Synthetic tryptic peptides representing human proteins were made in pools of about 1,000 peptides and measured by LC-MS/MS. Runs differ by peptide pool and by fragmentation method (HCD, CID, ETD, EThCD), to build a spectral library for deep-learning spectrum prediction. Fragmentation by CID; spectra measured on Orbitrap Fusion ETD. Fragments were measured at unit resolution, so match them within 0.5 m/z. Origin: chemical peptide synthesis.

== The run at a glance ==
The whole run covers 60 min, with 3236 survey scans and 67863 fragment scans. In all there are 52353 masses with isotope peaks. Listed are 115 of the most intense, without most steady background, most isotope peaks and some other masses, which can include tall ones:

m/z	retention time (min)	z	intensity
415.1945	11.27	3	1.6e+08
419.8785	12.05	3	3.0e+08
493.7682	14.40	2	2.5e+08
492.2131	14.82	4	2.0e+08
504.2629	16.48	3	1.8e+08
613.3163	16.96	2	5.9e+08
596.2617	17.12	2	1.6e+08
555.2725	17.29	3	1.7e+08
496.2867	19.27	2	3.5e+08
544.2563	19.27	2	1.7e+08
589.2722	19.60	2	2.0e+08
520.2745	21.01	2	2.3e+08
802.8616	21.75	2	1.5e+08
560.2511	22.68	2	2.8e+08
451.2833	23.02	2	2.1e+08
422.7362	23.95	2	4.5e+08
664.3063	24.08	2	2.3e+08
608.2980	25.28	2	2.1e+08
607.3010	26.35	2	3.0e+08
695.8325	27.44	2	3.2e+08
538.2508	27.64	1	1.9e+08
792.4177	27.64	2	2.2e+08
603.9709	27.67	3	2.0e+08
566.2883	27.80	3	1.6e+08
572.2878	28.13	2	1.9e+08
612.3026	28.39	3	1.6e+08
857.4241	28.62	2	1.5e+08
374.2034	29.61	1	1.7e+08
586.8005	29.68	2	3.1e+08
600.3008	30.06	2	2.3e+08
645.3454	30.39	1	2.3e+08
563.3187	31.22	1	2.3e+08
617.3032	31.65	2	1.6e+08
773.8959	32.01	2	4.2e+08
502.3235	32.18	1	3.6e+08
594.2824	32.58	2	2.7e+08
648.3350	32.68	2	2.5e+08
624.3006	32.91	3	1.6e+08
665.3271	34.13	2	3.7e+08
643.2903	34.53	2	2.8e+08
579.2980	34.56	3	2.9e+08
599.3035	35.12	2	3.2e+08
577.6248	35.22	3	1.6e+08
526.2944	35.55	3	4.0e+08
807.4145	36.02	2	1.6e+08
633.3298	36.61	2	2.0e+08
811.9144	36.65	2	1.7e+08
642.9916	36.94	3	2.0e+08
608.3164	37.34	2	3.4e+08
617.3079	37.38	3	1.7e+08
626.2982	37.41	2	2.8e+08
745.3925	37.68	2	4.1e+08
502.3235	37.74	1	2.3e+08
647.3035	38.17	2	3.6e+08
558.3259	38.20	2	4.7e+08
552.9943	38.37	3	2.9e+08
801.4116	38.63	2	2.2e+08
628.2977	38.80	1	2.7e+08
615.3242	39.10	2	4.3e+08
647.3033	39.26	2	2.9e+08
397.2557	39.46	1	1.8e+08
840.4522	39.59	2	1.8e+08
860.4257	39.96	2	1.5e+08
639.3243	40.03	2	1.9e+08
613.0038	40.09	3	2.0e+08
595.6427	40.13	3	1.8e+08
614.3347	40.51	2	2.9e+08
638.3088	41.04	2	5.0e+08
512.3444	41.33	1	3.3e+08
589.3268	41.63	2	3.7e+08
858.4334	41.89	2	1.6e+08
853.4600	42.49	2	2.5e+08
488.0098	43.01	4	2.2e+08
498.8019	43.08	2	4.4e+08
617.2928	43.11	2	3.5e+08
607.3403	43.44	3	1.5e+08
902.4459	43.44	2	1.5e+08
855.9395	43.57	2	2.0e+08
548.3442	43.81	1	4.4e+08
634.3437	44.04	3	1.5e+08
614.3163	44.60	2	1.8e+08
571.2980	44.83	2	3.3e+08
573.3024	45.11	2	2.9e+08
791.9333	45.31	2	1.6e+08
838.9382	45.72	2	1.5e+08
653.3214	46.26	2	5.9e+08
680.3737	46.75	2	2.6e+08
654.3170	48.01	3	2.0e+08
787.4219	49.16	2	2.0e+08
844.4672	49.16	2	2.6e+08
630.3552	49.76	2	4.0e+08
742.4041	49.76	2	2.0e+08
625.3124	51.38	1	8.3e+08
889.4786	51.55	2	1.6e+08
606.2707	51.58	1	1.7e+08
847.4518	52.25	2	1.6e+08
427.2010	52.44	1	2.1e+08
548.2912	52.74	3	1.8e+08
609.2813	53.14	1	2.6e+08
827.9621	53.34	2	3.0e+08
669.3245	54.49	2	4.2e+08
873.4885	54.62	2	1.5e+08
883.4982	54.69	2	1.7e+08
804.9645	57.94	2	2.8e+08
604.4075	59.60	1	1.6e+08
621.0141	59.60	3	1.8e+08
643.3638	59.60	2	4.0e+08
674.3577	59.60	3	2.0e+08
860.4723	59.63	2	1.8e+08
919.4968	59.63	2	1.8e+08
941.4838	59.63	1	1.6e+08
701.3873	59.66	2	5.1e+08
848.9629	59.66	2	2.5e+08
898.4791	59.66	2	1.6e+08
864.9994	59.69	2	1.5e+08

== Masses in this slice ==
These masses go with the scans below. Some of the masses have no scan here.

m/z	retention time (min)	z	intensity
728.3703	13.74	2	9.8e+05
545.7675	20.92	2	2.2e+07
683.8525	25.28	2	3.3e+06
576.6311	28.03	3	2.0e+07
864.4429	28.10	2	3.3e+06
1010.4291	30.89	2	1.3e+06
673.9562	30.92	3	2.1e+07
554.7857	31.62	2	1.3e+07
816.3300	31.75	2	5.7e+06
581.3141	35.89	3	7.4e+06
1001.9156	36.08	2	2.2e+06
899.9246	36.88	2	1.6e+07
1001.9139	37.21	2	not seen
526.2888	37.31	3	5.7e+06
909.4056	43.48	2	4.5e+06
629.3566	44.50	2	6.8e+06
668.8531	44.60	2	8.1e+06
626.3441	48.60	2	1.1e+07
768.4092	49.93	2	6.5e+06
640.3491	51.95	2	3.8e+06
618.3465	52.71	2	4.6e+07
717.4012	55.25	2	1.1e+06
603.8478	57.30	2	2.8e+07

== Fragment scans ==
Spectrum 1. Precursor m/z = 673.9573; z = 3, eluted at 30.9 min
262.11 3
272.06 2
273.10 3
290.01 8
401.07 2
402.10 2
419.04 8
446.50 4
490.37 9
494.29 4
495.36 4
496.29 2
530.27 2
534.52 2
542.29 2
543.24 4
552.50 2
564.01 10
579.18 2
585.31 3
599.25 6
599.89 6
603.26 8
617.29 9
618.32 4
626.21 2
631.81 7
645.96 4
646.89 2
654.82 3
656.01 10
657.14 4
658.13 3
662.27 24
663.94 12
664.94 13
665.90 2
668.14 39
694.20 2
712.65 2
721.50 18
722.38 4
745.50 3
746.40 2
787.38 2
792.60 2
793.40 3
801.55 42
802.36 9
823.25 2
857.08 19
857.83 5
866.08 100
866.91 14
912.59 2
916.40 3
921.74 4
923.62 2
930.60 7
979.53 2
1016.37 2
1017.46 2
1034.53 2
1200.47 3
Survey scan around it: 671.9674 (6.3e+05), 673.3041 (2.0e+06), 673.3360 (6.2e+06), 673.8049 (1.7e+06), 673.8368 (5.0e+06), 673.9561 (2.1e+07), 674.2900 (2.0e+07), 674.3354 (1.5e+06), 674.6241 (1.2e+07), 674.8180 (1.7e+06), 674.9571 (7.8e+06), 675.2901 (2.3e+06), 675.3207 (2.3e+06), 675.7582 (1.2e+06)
First choice: C[Carbamidomethyl]EEC[Carbamidomethyl]DEAFSFKSNLQR
Reliability: 99%
Also possible: n/a
Ions assigned:
y14++: 866.08
y13++: 801.55
parent-H2O+++: 668.14
y14-H2O++: 857.08
y12++: 721.50
y11++: 663.94
y9++: 564.01
y5+: 617.29
y8++: 490.37
b2+: 290.01
b3+: 419.04
y15++: 930.60
y5+ M+1: 618.32
a2+: 262.11
y6+: 745.50
b3-H2O+: 401.07
b15++: 923.62
y8+: 979.53
b2-H2O+: 272.06
y4+: 530.27

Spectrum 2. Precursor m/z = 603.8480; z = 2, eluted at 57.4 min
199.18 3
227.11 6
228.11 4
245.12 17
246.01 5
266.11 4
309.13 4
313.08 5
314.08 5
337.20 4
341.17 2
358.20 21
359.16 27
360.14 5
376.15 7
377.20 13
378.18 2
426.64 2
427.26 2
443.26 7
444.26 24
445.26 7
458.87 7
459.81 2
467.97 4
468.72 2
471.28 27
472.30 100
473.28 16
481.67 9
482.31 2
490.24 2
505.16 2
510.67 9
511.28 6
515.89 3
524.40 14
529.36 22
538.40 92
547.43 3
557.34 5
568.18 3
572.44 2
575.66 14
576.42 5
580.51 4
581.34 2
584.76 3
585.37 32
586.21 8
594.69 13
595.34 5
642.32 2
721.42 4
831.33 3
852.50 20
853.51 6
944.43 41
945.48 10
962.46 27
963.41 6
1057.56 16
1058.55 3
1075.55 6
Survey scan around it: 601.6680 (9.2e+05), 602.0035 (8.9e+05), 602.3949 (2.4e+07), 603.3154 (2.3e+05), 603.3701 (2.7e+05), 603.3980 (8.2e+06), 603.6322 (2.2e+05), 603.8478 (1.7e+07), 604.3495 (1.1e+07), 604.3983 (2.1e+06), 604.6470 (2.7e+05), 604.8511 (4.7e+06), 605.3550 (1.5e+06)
First choice: EGPAPLHFLLL
Reliability: 99%
Also possible: n/a
Ions assigned:
b10++: 538.40
b9-H2O+: 944.43
b9+: 962.46
y3+: 358.20
y7+: 852.50
y2+: 245.12
b10-H2O+: 1057.56
parent-H2O++: 594.69
b9-H2O+ M+1: 945.48
b9++: 481.67
y9++: 510.67
b10+: 1075.55
y2-H2O+: 227.11
b9+ M+1: 963.41
y7+ M+1: 853.51
b3-H2O+: 266.11
b4-H2O+: 337.20
b10-H2O+ M+1: 1058.55
b8-H2O+: 831.33
y4+: 505.16
y5+: 642.32

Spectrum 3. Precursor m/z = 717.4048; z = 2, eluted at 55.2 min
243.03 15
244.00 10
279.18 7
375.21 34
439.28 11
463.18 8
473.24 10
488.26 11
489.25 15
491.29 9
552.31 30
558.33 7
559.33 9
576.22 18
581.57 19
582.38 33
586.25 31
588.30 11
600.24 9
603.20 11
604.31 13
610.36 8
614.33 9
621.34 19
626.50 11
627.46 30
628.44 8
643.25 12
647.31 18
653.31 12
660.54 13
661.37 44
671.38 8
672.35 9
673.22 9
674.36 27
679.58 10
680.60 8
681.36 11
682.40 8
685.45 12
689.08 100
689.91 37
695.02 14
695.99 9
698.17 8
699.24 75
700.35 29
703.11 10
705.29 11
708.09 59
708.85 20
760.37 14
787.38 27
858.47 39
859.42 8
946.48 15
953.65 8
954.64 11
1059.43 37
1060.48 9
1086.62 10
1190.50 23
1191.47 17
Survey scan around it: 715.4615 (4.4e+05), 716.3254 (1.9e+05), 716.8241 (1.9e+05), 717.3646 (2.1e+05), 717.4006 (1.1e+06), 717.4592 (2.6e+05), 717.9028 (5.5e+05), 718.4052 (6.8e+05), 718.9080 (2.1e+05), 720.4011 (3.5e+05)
First choice: AYLDIALDALSIR
Reliability: 99%
Also possible: n/a
Ions assigned:
parent-H2O++: 708.09
y8+: 858.47
b10+: 1059.43
y3+: 375.21
y6+: 674.36
y7+: 787.38
b5+: 576.22
b6+: 647.31
b9+: 946.48
b7+: 760.37
y4+: 488.26
y10+: 1086.62
y5+: 559.33
b10+ M+1: 1060.48
b4+: 463.18
y8+ M+1: 859.42
b5-H2O+: 558.33

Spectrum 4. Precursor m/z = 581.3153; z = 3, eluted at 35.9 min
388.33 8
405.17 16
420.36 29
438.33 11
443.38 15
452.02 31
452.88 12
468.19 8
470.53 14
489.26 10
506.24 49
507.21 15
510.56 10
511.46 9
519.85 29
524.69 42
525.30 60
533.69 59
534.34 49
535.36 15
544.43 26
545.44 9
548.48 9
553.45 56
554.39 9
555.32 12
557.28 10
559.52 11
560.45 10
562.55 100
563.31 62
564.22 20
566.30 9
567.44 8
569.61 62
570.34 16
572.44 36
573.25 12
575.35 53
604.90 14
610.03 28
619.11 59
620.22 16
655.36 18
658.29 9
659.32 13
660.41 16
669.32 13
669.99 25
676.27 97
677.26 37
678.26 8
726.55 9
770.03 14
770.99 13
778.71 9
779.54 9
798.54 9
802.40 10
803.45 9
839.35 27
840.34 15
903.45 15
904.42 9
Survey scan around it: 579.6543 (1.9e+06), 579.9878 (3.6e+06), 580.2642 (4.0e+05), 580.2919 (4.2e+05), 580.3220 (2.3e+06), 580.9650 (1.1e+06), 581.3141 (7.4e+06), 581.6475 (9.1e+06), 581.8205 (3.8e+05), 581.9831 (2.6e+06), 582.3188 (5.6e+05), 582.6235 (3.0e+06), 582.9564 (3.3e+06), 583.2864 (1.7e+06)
First choice: GQSRLIFTYGLTNSGK
Reliability: 99%
Also possible: n/a
Ions assigned:
b10++ or y15+++: 562.55
y7+: 676.27
b9++: 533.69
b11++ or y6+: 619.11
b10-H2O++: 553.45
parent-H2O+++: 575.35
y5+: 506.24
y7+ M+1: 677.26
b8++: 452.02
y8++: 420.36
y8+: 839.35
y10++: 544.43
b6+: 655.36
y4+: 405.17
y8+ M+1: 840.34
y5+ M+1: 507.21
b8+: 903.45
b14++ or y14-H2O++: 770.03
y7-NH3+: 659.32
b12++: 669.32
b7+: 802.40
b13++ or y13-H2O++: 726.55
y7-H2O+: 658.29
b15++: 798.54
b8+ M+1: 904.42

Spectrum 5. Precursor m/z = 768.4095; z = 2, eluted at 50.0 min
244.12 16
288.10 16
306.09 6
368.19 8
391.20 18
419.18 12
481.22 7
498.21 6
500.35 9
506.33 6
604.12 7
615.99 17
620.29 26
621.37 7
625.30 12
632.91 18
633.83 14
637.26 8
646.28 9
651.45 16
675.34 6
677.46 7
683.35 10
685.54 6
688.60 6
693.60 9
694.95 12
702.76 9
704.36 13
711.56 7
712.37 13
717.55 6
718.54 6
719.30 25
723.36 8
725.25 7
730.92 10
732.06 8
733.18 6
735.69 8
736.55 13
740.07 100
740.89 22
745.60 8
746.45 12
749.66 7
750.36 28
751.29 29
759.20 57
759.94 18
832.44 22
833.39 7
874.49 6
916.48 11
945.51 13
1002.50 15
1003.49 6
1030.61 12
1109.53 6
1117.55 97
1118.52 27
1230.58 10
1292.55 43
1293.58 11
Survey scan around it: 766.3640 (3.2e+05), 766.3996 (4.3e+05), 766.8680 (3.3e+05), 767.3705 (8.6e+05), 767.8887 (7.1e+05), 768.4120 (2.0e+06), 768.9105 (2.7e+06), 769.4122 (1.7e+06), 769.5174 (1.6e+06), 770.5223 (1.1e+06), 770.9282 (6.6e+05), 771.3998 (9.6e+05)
First choice: NMEESLLSKLFPK
Reliability: 98%
Also possible: n/a
Ions assigned:
a10+: 1117.55
parent-H2O++: 759.20
b11+: 1292.55
y6+: 719.30
y7+: 832.44
y3+: 391.20
y2+: 244.12
b6+: 704.36
y8+: 945.51
b11+ M+1: 1293.58
y7+ M+1: 833.39
y12++: 711.56

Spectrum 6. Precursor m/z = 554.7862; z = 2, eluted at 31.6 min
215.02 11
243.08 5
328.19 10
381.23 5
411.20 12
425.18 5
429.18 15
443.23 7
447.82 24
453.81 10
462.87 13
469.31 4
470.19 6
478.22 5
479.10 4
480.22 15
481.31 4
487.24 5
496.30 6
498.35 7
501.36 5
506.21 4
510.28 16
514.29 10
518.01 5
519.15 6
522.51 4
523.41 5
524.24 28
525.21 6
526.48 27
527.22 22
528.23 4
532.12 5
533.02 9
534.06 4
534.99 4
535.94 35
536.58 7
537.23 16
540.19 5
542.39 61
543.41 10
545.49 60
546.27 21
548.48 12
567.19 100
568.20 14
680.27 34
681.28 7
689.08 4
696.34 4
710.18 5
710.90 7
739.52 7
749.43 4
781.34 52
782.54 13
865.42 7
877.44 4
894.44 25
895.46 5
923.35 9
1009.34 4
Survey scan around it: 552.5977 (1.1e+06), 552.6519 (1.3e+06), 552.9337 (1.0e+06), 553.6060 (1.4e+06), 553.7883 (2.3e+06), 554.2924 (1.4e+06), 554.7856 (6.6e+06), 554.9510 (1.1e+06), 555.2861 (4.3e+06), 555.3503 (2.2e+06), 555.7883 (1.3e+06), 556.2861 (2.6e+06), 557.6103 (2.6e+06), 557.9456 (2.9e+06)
First choice: VDITLPHNEA
Reliability: 99%
Also possible: n/a
Ions assigned:
y5+: 567.19
b5+: 542.39
parent-H2O++: 545.49
y7+: 781.34
y6+: 680.27
b5-H2O+: 524.24
y8+: 894.44
y8++: 447.82
b9++: 510.28
b4+: 429.18
y5+ M+1: 568.20
b4-H2O+: 411.20
b2+: 215.02
b5+ M+1: 543.41
b3+: 328.19
a5+: 514.29
y6+ M+1: 681.28
y4+: 470.19
b5-H2O+ M+1: 525.21
y8+ M+1: 895.46
y8-NH3+: 877.44

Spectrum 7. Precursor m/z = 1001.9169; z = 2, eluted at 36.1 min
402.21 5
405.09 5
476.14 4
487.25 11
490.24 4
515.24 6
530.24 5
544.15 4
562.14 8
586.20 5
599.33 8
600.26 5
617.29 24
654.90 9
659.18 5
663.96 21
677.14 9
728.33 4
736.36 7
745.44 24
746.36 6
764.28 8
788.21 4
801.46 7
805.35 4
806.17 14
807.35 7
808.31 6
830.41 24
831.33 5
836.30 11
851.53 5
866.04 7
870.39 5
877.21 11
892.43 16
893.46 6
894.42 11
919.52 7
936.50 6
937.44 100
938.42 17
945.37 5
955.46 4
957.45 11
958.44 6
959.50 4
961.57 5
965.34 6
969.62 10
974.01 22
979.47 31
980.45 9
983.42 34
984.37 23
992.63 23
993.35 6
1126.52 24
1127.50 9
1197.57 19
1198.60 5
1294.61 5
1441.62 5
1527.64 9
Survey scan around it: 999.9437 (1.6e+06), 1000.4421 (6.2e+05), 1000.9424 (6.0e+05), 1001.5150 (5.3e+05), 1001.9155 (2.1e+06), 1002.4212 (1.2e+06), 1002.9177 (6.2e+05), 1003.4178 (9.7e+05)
Compared with scan 1, this peptide measures about 17.03 Da lighter. Shared peaks include scan 1's y4+, y5+, y6+, y8+, y8++, y11++, y13++ and y14++.
First choice: C[Pyro-carbamidomethyl]EEC[Carbamidomethyl]DEAFSFKSNLQR
Reliability: 75%
Also possible: n/a
Ions assigned:
y8+: 979.47
y6+: 745.44
y9+: 1126.52
y5+: 617.29
parent-H2O++: 992.63
y11++: 663.96
y10+: 1197.57
y7+: 892.43
b6+: 806.17
b7+: 877.21
y8+ M+1: 980.45
y9+ M+1: 1127.50
y11-H2O++: 654.90
b5+: 677.14
y10++ or y5-H2O+: 599.33
b4+: 562.14
y14++: 866.04
b6+ M+1: 807.35
y13++: 801.46
y7+ M+1: 893.46
y6+ M+1: 746.36
y8-H2O+: 961.57
y12+: 1441.62
b5-H2O+: 659.18
y10+ M+1: 1198.60
y4+: 530.24
b4-H2O+: 544.15
y8++: 490.24
y6-NH3+: 728.33
b6-H2O+: 788.21

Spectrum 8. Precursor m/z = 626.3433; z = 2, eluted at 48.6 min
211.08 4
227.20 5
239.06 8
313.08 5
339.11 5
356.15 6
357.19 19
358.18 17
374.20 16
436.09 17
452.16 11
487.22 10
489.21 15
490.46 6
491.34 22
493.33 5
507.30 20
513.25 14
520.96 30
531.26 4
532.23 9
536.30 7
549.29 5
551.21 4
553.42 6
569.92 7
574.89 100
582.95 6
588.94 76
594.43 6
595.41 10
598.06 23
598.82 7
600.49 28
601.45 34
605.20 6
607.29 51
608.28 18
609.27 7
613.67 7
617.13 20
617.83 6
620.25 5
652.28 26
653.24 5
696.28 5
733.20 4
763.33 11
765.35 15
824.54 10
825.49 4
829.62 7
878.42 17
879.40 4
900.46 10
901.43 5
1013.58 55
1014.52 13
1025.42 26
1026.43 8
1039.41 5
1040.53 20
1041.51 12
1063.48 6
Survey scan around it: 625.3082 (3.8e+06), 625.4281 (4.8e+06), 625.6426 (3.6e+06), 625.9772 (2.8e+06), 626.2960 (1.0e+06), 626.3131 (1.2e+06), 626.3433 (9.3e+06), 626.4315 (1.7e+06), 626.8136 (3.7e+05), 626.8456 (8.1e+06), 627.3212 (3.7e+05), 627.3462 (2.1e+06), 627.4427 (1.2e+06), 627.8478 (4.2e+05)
First choice: IIM[Oxidation]ILYHLYG
Reliability: 99%
Also possible: n/a
Ions assigned:
b9++: 588.94
b8+: 1013.58
b5+: 600.49
y8+: 1025.42
y5+: 652.28
parent-H2O++: 617.13
b8++: 507.30
b3-NH3+: 357.19
y7+: 878.42
b3+: 374.20
y4+: 489.21
y6+: 765.35
y8++: 513.25
b8+ M+1: 1014.52
b6+: 763.33
b4+: 487.22
b7+: 900.46
y8+ M+1: 1026.43
y2+: 239.06
y9++: 569.92
b3-H2O+: 356.15
b2+: 227.20
b7+ M+1: 901.43
y5+ M+1: 653.24
y7+ M+1: 879.40

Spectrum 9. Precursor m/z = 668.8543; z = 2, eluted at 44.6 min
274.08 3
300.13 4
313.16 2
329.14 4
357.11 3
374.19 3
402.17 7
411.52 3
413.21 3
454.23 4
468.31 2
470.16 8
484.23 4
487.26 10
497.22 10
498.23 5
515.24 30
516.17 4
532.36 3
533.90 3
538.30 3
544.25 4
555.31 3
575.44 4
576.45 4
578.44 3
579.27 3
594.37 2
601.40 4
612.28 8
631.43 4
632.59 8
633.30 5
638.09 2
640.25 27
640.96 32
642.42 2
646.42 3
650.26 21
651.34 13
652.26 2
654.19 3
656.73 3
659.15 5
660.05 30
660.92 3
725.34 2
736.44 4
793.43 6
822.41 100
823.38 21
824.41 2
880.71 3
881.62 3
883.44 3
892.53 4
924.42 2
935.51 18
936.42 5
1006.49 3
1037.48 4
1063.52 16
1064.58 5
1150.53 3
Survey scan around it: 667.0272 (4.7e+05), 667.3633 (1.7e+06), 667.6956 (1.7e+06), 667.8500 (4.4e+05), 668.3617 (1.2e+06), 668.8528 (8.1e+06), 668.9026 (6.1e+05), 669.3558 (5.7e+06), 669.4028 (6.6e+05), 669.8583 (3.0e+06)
First choice: WSGALPLQALGSH
Reliability: 99%
Also possible: n/a
Ions assigned:
y8+: 822.41
parent-H2O++: 660.05
b5+: 515.24
y8+ M+1: 823.38
y9+: 935.51
y11+: 1063.52
a5+: 487.26
b5-H2O+: 497.22
y6+ or b6+: 612.28
b4+: 402.17
y9+ M+1: 936.42
y11+ M+1: 1064.58
b10+: 1037.48
y3+: 300.13
b5+ M+1: 516.17
y5+: 484.23
a4+: 374.19
y4+: 413.21
b2+: 274.08
y10+: 1006.49
y12+: 1150.53
b9+: 924.42
b3-H2O+: 313.16

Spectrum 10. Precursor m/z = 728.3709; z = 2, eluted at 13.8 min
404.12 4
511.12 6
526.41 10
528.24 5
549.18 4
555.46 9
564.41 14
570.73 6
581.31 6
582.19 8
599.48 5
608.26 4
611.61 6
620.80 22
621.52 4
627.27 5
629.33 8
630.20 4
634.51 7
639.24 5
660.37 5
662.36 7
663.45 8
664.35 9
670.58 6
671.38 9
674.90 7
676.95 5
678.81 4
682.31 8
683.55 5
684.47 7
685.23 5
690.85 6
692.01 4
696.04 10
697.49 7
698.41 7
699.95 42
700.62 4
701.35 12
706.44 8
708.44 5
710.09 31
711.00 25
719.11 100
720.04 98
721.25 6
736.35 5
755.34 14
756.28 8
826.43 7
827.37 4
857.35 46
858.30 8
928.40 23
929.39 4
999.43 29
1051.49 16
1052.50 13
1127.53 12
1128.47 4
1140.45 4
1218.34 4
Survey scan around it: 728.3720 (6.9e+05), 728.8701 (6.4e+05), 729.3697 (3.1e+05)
First choice: NTLQAAHGNSVTSR
Reliability: 99%
Also possible: n/a
Ions assigned:
parent-H2O++: 719.11
y8+: 857.35
y10+: 999.43
y9+: 928.40
y12++: 620.80
y11++: 564.41
y11+: 1127.53
y13++: 671.38
y11-H2O++: 555.46
b6-NH3+: 582.19
y8+ M+1: 858.30
b5-NH3+: 511.12
b6-H2O+: 581.31
b5+: 528.24
b7+: 736.35
y9+ M+1: 929.39
y5+: 549.18
y11+ M+1: 1128.47

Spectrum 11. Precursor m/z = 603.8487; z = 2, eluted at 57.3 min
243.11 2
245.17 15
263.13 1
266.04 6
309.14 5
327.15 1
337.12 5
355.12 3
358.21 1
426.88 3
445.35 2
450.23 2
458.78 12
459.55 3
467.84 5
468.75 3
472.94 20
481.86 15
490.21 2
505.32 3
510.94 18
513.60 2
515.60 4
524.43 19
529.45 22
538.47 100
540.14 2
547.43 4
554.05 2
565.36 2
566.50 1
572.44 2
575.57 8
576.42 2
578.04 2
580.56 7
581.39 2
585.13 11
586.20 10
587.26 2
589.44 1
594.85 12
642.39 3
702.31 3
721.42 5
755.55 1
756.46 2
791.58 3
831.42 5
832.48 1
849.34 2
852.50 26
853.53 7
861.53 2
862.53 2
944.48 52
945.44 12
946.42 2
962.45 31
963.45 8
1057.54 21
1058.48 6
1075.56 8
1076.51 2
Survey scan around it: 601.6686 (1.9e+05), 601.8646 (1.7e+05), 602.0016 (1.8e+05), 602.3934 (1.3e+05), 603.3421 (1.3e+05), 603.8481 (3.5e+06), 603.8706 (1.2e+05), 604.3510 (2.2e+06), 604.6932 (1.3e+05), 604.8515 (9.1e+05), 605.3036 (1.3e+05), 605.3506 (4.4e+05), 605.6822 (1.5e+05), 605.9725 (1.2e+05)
Same precursor as scan 2 and at about the same time. The peaks in common include scan 2's b9++, b10+, b10++, y2+, y4+, y5+, y7+ and y9++.
First choice: EGPAPLHFLLL
Reliability: 99%
Also possible: n/a
Ions assigned:
b10++: 538.47
b9-H2O+: 944.48
b9+: 962.45
y7+: 852.50
b10-H2O++: 529.45
b10-H2O+: 1057.54
b9-H2O++: 472.94
y9++: 510.94
b9++: 481.86
y2+: 245.17
b9-H2O+ M+1: 945.44
parent-H2O++: 594.85
b9+ M+1: 963.45
b10+: 1075.56
y7+ M+1: 853.53
b10-H2O+ M+1: 1058.48
b3-H2O+: 266.04
b8-H2O+: 831.42
b4-H2O+: 337.12
b6-H2O+: 547.43
y7++: 426.88
b7+: 702.31
y5+: 642.39
b4+: 355.12
y4+: 505.32
b10+ M+1: 1076.51
b8+: 849.34
b8-H2O+ M+1: 832.48

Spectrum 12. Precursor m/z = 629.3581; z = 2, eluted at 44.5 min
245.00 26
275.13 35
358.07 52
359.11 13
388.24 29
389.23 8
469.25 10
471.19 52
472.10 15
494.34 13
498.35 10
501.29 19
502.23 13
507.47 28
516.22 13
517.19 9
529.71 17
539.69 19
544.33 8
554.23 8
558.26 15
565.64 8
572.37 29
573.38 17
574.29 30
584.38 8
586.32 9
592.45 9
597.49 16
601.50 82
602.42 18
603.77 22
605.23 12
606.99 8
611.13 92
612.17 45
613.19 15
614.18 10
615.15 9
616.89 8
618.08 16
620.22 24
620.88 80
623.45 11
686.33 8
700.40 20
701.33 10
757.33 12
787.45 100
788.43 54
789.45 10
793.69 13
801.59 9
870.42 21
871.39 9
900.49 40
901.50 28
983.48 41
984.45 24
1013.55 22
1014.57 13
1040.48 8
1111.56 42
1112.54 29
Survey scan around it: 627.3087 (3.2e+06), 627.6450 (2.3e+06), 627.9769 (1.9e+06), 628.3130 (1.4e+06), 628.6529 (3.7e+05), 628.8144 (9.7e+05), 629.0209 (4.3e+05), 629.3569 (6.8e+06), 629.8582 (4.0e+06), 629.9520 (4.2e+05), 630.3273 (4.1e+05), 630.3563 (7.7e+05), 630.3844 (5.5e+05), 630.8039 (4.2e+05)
First choice: DELLSQALLGAK
Reliability: 99%
Also possible: n/a
Ions assigned:
y8+: 787.45
y8+ M+1: 788.43
b3+: 358.07
b4+: 471.19
b11+: 1111.56
b9+: 983.48
y9+: 900.49
y3+: 275.13
y4+: 388.24
b11+ M+1: 1112.54
y6+: 572.37
y10++: 507.47
y9+ M+1: 901.50
b2+: 245.00
parent-H2O++: 620.22
b9+ M+1: 984.45
y10+: 1013.55
b8+: 870.42
y7+: 700.40
y5+: 501.29
b5+: 558.26
b4+ M+1: 472.10
y10+ M+1: 1014.57
b3+ M+1: 359.11
b7+: 757.33
y7+ M+1: 701.33
b8+ M+1: 871.39
b6+: 686.33
b10+: 1040.48
y4+ M+1: 389.23
y6-H2O+: 554.23

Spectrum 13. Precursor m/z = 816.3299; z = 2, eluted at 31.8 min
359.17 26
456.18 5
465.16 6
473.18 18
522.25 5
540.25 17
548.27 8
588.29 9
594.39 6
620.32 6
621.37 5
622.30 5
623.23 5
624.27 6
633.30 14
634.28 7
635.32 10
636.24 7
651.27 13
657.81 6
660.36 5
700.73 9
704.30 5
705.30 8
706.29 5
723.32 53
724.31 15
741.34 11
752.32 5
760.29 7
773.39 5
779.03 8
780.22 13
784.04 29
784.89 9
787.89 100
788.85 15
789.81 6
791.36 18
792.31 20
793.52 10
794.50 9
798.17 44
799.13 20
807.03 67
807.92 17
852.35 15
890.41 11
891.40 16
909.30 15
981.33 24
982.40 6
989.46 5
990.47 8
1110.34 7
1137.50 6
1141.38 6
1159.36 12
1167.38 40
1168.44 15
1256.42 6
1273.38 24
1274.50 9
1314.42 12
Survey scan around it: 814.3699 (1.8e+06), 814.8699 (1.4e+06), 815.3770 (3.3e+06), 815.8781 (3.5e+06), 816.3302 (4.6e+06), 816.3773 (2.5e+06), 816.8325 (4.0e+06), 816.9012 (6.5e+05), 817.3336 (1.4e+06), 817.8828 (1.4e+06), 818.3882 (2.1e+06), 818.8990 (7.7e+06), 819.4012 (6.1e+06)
First choice: ADMFGEEESYNPDK
Reliability: 99%
Also possible: n/a
Ions assigned:
parent-H2O++: 807.03
y6+: 723.32
y10+: 1167.38
y3+: 359.17
y8+: 981.33
b11+: 1273.38
y4+: 473.18
b8+: 909.30
y6+ M+1: 724.31
y7+: 852.35
y10+ M+1: 1168.44
b6-H2O+: 633.30
b6+: 651.27
b7+: 780.22
b10+: 1159.36
y11+: 1314.42
b11+ M+1: 1274.50
y6-H2O+: 705.30
y5+: 636.24
y9+: 1110.34
b6-H2O+ M+1: 634.28
y8+ M+1: 982.40
b11-NH3+: 1256.42
b10-H2O+: 1141.38
y11++: 657.81
b4+: 465.16
a7+: 752.32
b5+: 522.25
y4-NH3+: 456.18
a6+: 623.23

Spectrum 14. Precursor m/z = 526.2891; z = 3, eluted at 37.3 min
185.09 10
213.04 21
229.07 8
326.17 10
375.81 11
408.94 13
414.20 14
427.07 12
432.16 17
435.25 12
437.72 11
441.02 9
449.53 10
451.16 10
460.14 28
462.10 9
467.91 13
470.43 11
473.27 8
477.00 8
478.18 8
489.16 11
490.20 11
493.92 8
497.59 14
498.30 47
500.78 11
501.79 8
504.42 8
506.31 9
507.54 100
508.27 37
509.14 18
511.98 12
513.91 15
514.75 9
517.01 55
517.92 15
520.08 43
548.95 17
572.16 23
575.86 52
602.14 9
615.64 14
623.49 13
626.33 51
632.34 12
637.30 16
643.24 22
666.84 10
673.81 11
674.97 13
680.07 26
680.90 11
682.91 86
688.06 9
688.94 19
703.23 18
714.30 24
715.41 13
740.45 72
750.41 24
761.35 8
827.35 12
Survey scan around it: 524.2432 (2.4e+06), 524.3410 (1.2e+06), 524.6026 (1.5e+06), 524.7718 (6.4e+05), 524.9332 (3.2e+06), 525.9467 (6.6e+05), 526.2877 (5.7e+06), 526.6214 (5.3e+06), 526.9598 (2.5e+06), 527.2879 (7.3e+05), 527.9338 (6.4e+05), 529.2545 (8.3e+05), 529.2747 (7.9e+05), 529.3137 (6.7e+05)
First choice: PDITPIILAAHC[Carbamidomethyl]QK
Reliability: 99%
Also possible: n/a
Ions assigned:
y12++: 682.91
y13++: 740.45
y10++: 575.86
y11++: 626.33
b7+: 750.41
y6+: 714.30
y4+: 572.16
y5+: 643.24
b2+: 213.04
b6+: 637.30
y7++: 414.20
b9++: 467.91
y6+ M+1: 715.41
y7+: 827.35
y3+: 435.25
b7++: 375.81
a2+: 185.09
b3+: 326.17

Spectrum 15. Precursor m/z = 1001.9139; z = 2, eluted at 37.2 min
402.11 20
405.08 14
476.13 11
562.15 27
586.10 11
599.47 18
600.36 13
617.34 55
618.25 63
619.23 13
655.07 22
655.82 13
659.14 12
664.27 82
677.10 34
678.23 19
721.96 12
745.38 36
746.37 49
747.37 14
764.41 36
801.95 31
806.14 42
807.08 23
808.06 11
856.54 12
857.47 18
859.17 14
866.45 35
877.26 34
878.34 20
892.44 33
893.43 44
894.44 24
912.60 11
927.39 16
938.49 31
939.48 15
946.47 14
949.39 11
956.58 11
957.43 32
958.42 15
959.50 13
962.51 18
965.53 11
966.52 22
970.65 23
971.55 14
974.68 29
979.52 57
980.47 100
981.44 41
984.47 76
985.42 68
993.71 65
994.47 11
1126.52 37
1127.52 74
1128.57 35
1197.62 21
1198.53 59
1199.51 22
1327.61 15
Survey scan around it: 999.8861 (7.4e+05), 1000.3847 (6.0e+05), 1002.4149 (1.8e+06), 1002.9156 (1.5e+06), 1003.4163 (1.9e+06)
Against scan 1, the neutral mass is about 17.04 Da lighter. Shared peaks include scan 1's y5+, y6+, y8+ and y11++. Moved by the same mass: that scan's b3+ to 402.11.
First choice: C[Pyro-carbamidomethyl]EEC[Carbamidomethyl]DEAFSFKSNLQR
Reliability: 70%
Also possible: n/a
Ions assigned:
y11++: 664.27
y8+: 979.52
y5+: 617.34
b6+: 806.14
y9+: 1126.52
y6+: 745.38
b5+: 677.10
b7+: 877.26
y7+: 892.44
b4+: 562.15
b6+ M+1: 807.08
y10+: 1197.62
b3+: 402.11
b7+ M+1: 878.34
b5+ M+1: 678.23
y10++: 599.47
b7-H2O+: 859.17
b5-H2O+: 659.14

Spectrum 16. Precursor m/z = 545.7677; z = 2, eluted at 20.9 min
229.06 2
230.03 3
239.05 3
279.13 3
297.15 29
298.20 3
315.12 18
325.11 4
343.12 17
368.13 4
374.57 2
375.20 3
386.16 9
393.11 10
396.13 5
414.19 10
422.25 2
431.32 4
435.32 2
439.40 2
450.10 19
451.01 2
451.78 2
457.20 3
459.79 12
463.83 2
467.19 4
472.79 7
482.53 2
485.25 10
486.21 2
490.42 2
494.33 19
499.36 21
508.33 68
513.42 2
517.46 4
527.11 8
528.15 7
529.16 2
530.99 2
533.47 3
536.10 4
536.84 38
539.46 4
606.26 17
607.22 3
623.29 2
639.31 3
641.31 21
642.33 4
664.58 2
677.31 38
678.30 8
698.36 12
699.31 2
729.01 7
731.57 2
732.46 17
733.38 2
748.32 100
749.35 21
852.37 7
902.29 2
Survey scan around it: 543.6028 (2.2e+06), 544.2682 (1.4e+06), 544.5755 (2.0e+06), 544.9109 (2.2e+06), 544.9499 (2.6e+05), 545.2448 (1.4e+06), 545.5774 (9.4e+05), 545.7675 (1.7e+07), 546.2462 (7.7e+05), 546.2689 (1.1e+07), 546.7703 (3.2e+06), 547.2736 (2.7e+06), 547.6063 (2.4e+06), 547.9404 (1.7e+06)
First choice: GDGIAARGPGYG
Reliability: 99%
Also possible: n/a
Ions assigned:
y8+: 748.32
b11++ or y11-H2O++: 508.33
y7+: 677.31
parent-H2O++: 536.84
b7+: 641.31
y8+ M+1: 749.35
y5+: 450.10
a4+: 315.12
y6+: 606.26
b4+: 343.12
y10++: 459.79
b8+: 698.36
y4+: 393.11
b5+: 414.19
b6+: 485.25
a5+: 386.16
y7+ M+1: 678.30
b10+: 852.37
b5-H2O+: 396.13
y9++: 431.32
b4-H2O+: 325.11
b7+ M+1: 642.33
b6-H2O+: 467.19
b3+: 230.03
y6+ M+1: 607.22
a6+: 457.20
y2+: 239.05
y5+ M+1: 451.01
b8+ M+1: 699.31
b7-H2O+: 623.29
b6+ M+1: 486.21

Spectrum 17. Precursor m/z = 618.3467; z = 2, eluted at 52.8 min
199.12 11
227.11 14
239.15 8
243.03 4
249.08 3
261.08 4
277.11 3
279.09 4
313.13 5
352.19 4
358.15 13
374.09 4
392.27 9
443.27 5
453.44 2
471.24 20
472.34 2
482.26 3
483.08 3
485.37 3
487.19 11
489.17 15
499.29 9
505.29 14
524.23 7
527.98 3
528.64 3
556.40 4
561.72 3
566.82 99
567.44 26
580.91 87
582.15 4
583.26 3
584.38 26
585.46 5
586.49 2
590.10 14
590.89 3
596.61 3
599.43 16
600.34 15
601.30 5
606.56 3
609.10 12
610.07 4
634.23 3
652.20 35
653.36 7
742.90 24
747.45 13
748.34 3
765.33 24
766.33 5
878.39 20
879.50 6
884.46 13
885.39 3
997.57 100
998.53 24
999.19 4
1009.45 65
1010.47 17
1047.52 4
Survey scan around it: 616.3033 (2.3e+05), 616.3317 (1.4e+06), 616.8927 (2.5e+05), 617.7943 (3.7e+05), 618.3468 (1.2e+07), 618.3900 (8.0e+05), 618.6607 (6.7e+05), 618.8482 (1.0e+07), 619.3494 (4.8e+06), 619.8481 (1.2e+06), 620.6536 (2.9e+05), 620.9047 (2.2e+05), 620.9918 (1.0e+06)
Against scan 8, the neutral mass is about 15.99 Da lighter. Recurring here: scan 8's b2+, y2+, y4+, y5+, y6+ and y7+. Shifted by that mass: that scan's b3+ to 358.15, b4+ to 471.24, b5+ to 584.38, b6+ to 747.45, b7+ to 884.46.
First choice: IIMILYHLYG
Reliability: 99%
Also possible: n/a
Ions assigned:
b8+: 997.57
b9++: 580.91
y8+: 1009.45
y5+: 652.20
b5+: 584.38
y6+: 765.33
b8+ M+1: 998.53
b4+: 471.24
y7+: 878.39
y8+ M+1: 1010.47
y4+: 489.17
y8++: 505.29
b2+: 227.11
b7+: 884.46
b6+: 747.45
b3+: 358.15
parent-H2O++: 609.10
a2+: 199.12
b8++: 499.29
y2+: 239.15
y5+ M+1: 653.36
y7+ M+1: 879.50
a4+: 443.27
b5+ M+1: 585.46
y6+ M+1: 766.33
y3+: 352.19
y9++: 561.72
b7+ M+1: 885.39
b6+ M+1: 748.34
y5-H2O+: 634.23
b4+ M+1: 472.34

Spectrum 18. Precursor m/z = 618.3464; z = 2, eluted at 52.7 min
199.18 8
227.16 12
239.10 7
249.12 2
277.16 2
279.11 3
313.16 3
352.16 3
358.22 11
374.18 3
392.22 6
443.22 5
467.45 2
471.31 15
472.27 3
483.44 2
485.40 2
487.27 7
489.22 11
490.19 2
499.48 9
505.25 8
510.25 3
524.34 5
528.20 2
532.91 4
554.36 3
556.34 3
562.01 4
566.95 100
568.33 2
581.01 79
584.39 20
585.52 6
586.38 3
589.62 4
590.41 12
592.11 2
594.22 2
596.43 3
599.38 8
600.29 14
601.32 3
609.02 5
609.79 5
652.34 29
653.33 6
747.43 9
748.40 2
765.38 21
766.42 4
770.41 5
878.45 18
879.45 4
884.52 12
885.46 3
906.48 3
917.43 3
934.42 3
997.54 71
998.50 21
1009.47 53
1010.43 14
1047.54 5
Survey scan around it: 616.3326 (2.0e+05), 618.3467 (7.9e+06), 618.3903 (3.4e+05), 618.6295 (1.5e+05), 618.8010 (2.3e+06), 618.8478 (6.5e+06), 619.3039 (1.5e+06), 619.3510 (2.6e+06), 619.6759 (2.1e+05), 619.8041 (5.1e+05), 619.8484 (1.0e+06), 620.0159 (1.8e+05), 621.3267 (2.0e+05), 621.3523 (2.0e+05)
The same precursor as scan 17 and at about the same time. The peaks in common include that scan's y2+, y3+, y4+, y5+, y6+, y7+, y8+ and y8++.
First choice: IIMILYHLYG
Reliability: 99%
Also possible: n/a
Ions assigned:
b9++: 581.01
b8+: 997.54
y8+: 1009.47
y5+: 652.34
y6+: 765.38
b8+ M+1: 998.50
b5+: 584.39
y7+: 878.45
b4+: 471.31
y8+ M+1: 1010.43
b2+: 227.16
b7+: 884.52
y4+: 489.22
b3+: 358.22
b6+: 747.43
b8++: 499.48
a2+: 199.18
y8++: 505.25
y2+: 239.10
b5+ M+1: 585.52
y5+ M+1: 653.33
y6+ M+1: 766.42
y7+ M+1: 879.45
y3+: 352.16
b7+ M+1: 885.46
a5+: 556.34
b4+ M+1: 472.27
b6+ M+1: 748.40
y4+ M+1: 490.19

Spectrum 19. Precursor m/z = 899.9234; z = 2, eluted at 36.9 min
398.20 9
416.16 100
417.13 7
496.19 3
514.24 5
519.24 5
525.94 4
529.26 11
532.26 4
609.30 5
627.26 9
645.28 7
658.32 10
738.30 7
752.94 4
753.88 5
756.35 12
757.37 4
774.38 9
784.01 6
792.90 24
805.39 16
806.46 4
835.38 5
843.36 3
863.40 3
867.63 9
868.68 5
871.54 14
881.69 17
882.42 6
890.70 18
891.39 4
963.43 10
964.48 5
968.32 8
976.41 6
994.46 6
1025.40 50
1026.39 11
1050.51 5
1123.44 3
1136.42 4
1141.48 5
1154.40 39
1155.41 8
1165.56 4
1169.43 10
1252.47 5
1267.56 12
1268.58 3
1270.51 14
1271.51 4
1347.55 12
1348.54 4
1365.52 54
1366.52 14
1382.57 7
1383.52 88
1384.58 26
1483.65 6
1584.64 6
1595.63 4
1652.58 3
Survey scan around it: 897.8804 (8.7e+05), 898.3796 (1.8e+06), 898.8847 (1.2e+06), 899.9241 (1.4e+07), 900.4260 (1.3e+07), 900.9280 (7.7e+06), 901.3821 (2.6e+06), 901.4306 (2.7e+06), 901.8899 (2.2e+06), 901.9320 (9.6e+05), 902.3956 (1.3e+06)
First choice: TITTDIEGYM[Oxidation]ELPDGK
Reliability: 99%
Also possible: n/a
Ions assigned:
y4+: 416.16
b12+: 1383.52
y12-NH3+ or b12-H2O+: 1365.52
y9+: 1025.40
y10+: 1154.40
b12+ M+1: 1384.58
y14++: 792.90
parent-H2O++: 890.70
y7+: 805.39
b11+: 1270.51
b7-H2O+: 756.35
y11+: 1267.56
y5+: 529.26
y9+ M+1: 1026.39
y6+: 658.32
b6-H2O+: 627.26
y4-H2O+: 398.20
b7+: 774.38
y10+ M+1: 1155.41
y8+: 968.32
y12+: 1382.57
b6+: 645.28
b9-H2O+: 976.41
b9+: 994.46
y13+: 1483.65
y14+: 1584.64
b10+: 1141.48
b5-H2O+: 514.24
b11-H2O+: 1252.47
b5+: 532.26
b11+ M+1: 1271.51
y10-H2O+: 1136.42
b14+: 1595.63
y7+ M+1: 806.46
y11+ M+1: 1268.58
b10-H2O+: 1123.44
b15+: 1652.58

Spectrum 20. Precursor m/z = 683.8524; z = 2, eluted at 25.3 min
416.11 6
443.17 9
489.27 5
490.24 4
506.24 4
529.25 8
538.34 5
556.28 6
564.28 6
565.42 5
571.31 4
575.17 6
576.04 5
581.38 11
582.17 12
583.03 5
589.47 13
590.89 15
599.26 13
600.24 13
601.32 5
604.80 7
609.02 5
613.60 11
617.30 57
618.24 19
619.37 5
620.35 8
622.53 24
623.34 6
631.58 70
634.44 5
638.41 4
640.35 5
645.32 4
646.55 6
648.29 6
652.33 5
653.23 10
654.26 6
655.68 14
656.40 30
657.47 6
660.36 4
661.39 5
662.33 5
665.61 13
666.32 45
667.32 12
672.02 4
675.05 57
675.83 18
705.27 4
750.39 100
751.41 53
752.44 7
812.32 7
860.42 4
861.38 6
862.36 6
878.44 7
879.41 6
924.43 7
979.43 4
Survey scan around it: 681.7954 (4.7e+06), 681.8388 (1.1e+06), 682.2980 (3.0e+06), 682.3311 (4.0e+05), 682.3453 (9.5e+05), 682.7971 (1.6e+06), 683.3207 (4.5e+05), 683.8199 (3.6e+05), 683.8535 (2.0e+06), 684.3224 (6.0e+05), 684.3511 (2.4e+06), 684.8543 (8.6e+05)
First choice: VSSSQQPPLHSLS
Reliability: 99%
Also possible: n/a
Ions assigned:
y7+: 750.39
b12++: 631.58
parent-H2O++: 675.05
b6+: 617.30
y7+ M+1: 751.41
b6+ M+1: 618.24
y11++: 590.89
b6-H2O+: 599.26
y6+: 653.23
y4+: 443.17
y8+: 878.44
b9+: 924.43
y8-NH3+: 861.38
y5+: 556.28
b5+: 489.27
y8-H2O+: 860.42

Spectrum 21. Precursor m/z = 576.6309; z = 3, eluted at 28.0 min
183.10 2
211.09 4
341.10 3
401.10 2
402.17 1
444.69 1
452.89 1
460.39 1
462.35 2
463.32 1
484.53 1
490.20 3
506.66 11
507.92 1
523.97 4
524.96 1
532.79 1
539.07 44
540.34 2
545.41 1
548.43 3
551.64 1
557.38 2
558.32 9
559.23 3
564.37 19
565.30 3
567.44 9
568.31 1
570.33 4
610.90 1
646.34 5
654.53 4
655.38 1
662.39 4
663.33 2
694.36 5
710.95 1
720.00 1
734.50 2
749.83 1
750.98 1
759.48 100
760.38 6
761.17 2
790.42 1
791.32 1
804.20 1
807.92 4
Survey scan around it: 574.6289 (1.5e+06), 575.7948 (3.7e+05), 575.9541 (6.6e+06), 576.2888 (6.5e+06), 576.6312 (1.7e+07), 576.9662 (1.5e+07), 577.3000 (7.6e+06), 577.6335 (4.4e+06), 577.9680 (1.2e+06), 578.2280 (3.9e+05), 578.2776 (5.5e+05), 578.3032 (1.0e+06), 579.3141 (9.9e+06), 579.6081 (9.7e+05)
First choice: LPPEAGVSHLC[Carbamidomethyl]PEPPK
Reliability: 99%
Also possible: n/a
Ions assigned:
y14++: 759.48
y15+++: 539.07
y14+++: 506.66
y5+: 567.44
b13++: 694.36
b2+: 211.09
y15++: 807.92
b5-H2O+: 490.20
y3+: 341.10
a2+: 183.10
y5+ M+1: 568.31

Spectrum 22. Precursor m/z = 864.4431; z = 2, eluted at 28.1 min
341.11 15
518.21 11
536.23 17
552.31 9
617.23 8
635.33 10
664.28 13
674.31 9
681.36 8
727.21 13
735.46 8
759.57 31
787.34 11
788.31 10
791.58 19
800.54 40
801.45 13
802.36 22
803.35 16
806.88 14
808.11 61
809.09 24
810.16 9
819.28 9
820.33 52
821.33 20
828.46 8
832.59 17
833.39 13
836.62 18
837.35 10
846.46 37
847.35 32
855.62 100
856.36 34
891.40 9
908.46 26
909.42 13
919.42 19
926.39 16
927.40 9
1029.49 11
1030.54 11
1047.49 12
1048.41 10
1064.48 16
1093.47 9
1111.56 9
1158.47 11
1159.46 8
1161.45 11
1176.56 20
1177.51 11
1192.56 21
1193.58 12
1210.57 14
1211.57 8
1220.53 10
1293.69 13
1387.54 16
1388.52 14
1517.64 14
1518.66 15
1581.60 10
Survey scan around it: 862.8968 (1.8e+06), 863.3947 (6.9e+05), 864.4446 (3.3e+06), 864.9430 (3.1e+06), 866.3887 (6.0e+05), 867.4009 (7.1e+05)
Same neutral mass as scan 21, at another charge and at about the same time. Recurring here: scan 21's y3+, y14++ and y15++.
First choice: LPPEAGVSHLC[Carbamidomethyl]PEPPK
Reliability: 95%
Also possible: LPPEAGVHSLC[Carbamidomethyl]PEPPK - 5%
Ions assigned for the first candidate:
parent-H2O++: 855.62
y15++: 808.11
parent-NH3++: 856.36
y14++: 759.57
y9+: 1064.48
b13+: 1387.54
y3+: 341.11
y14+ M+1: 1518.66
b13+ M+1: 1388.52
y14+: 1517.64
b7+: 664.28
y6+: 727.21
y9-NH3+: 1047.49
b11+: 1161.45
b15+: 1581.60
y11+: 1220.53

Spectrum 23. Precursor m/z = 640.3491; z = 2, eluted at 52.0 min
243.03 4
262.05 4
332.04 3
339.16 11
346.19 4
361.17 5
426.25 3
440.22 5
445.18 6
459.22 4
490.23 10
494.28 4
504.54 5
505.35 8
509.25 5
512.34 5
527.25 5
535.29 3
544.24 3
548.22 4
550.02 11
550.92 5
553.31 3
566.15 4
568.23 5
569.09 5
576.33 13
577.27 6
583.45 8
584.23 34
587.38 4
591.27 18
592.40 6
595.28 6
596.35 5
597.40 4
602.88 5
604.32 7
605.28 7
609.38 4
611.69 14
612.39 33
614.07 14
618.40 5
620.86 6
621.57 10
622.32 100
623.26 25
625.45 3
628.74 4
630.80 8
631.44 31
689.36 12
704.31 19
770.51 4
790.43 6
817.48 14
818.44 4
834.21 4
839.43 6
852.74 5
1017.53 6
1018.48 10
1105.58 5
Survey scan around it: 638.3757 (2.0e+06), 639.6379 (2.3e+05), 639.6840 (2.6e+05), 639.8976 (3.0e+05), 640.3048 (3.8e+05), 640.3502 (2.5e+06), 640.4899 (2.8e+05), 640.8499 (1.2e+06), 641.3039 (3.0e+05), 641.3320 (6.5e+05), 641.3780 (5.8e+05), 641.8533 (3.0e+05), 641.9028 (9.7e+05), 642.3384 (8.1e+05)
First choice: DFSLLLTEVSR
Reliability: 99%
Also possible: n/a
Ions assigned:
parent-H2O++: 631.44
y6+: 704.31
y5+: 591.27
y7+: 817.48
b5+: 576.33
b6+: 689.36
b9+: 1018.48
y4+: 490.23
b4-H2O+: 445.18
b7+: 790.43
y9+: 1017.53
b5+ M+1: 577.27
y5+ M+1: 592.40
y9++: 509.25
y3+: 361.17
b10+: 1105.58
y2+: 262.05
y7+ M+1: 818.44
b3-H2O+: 332.04

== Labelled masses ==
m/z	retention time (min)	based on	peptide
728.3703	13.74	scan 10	NTLQAAHGNSVTSR
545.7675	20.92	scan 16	GDGIAARGPGYG
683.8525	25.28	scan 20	VSSSQQPPLHSLS
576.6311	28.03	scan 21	LPPEAGVSHLC[Carbamidomethyl]PEPPK
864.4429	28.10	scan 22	LPPEAGVSHLC[Carbamidomethyl]PEPPK
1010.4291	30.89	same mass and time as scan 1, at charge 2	C[Carbamidomethyl]EEC[Carbamidomethyl]DEAFSFKSNLQR
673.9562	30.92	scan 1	C[Carbamidomethyl]EEC[Carbamidomethyl]DEAFSFKSNLQR
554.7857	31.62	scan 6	VDITLPHNEA
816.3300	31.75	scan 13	ADMFGEEESYNPDK
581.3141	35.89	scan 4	GQSRLIFTYGLTNSGK
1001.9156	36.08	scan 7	C[Pyro-carbamidomethyl]EEC[Carbamidomethyl]DEAFSFKSNLQR (uncertain)
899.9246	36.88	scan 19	TITTDIEGYM[Oxidation]ELPDGK
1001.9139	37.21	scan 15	C[Pyro-carbamidomethyl]EEC[Carbamidomethyl]DEAFSFKSNLQR (uncertain)
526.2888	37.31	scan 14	PDITPIILAAHC[Carbamidomethyl]QK
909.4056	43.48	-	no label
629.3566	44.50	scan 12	DELLSQALLGAK
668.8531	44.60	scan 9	WSGALPLQALGSH
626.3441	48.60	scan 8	IIM[Oxidation]ILYHLYG
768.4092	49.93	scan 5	NMEESLLSKLFPK
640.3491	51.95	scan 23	DFSLLLTEVSR
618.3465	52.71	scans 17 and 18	IIMILYHLYG
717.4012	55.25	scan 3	AYLDIALDALSIR
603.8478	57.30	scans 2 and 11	EGPAPLHFLLL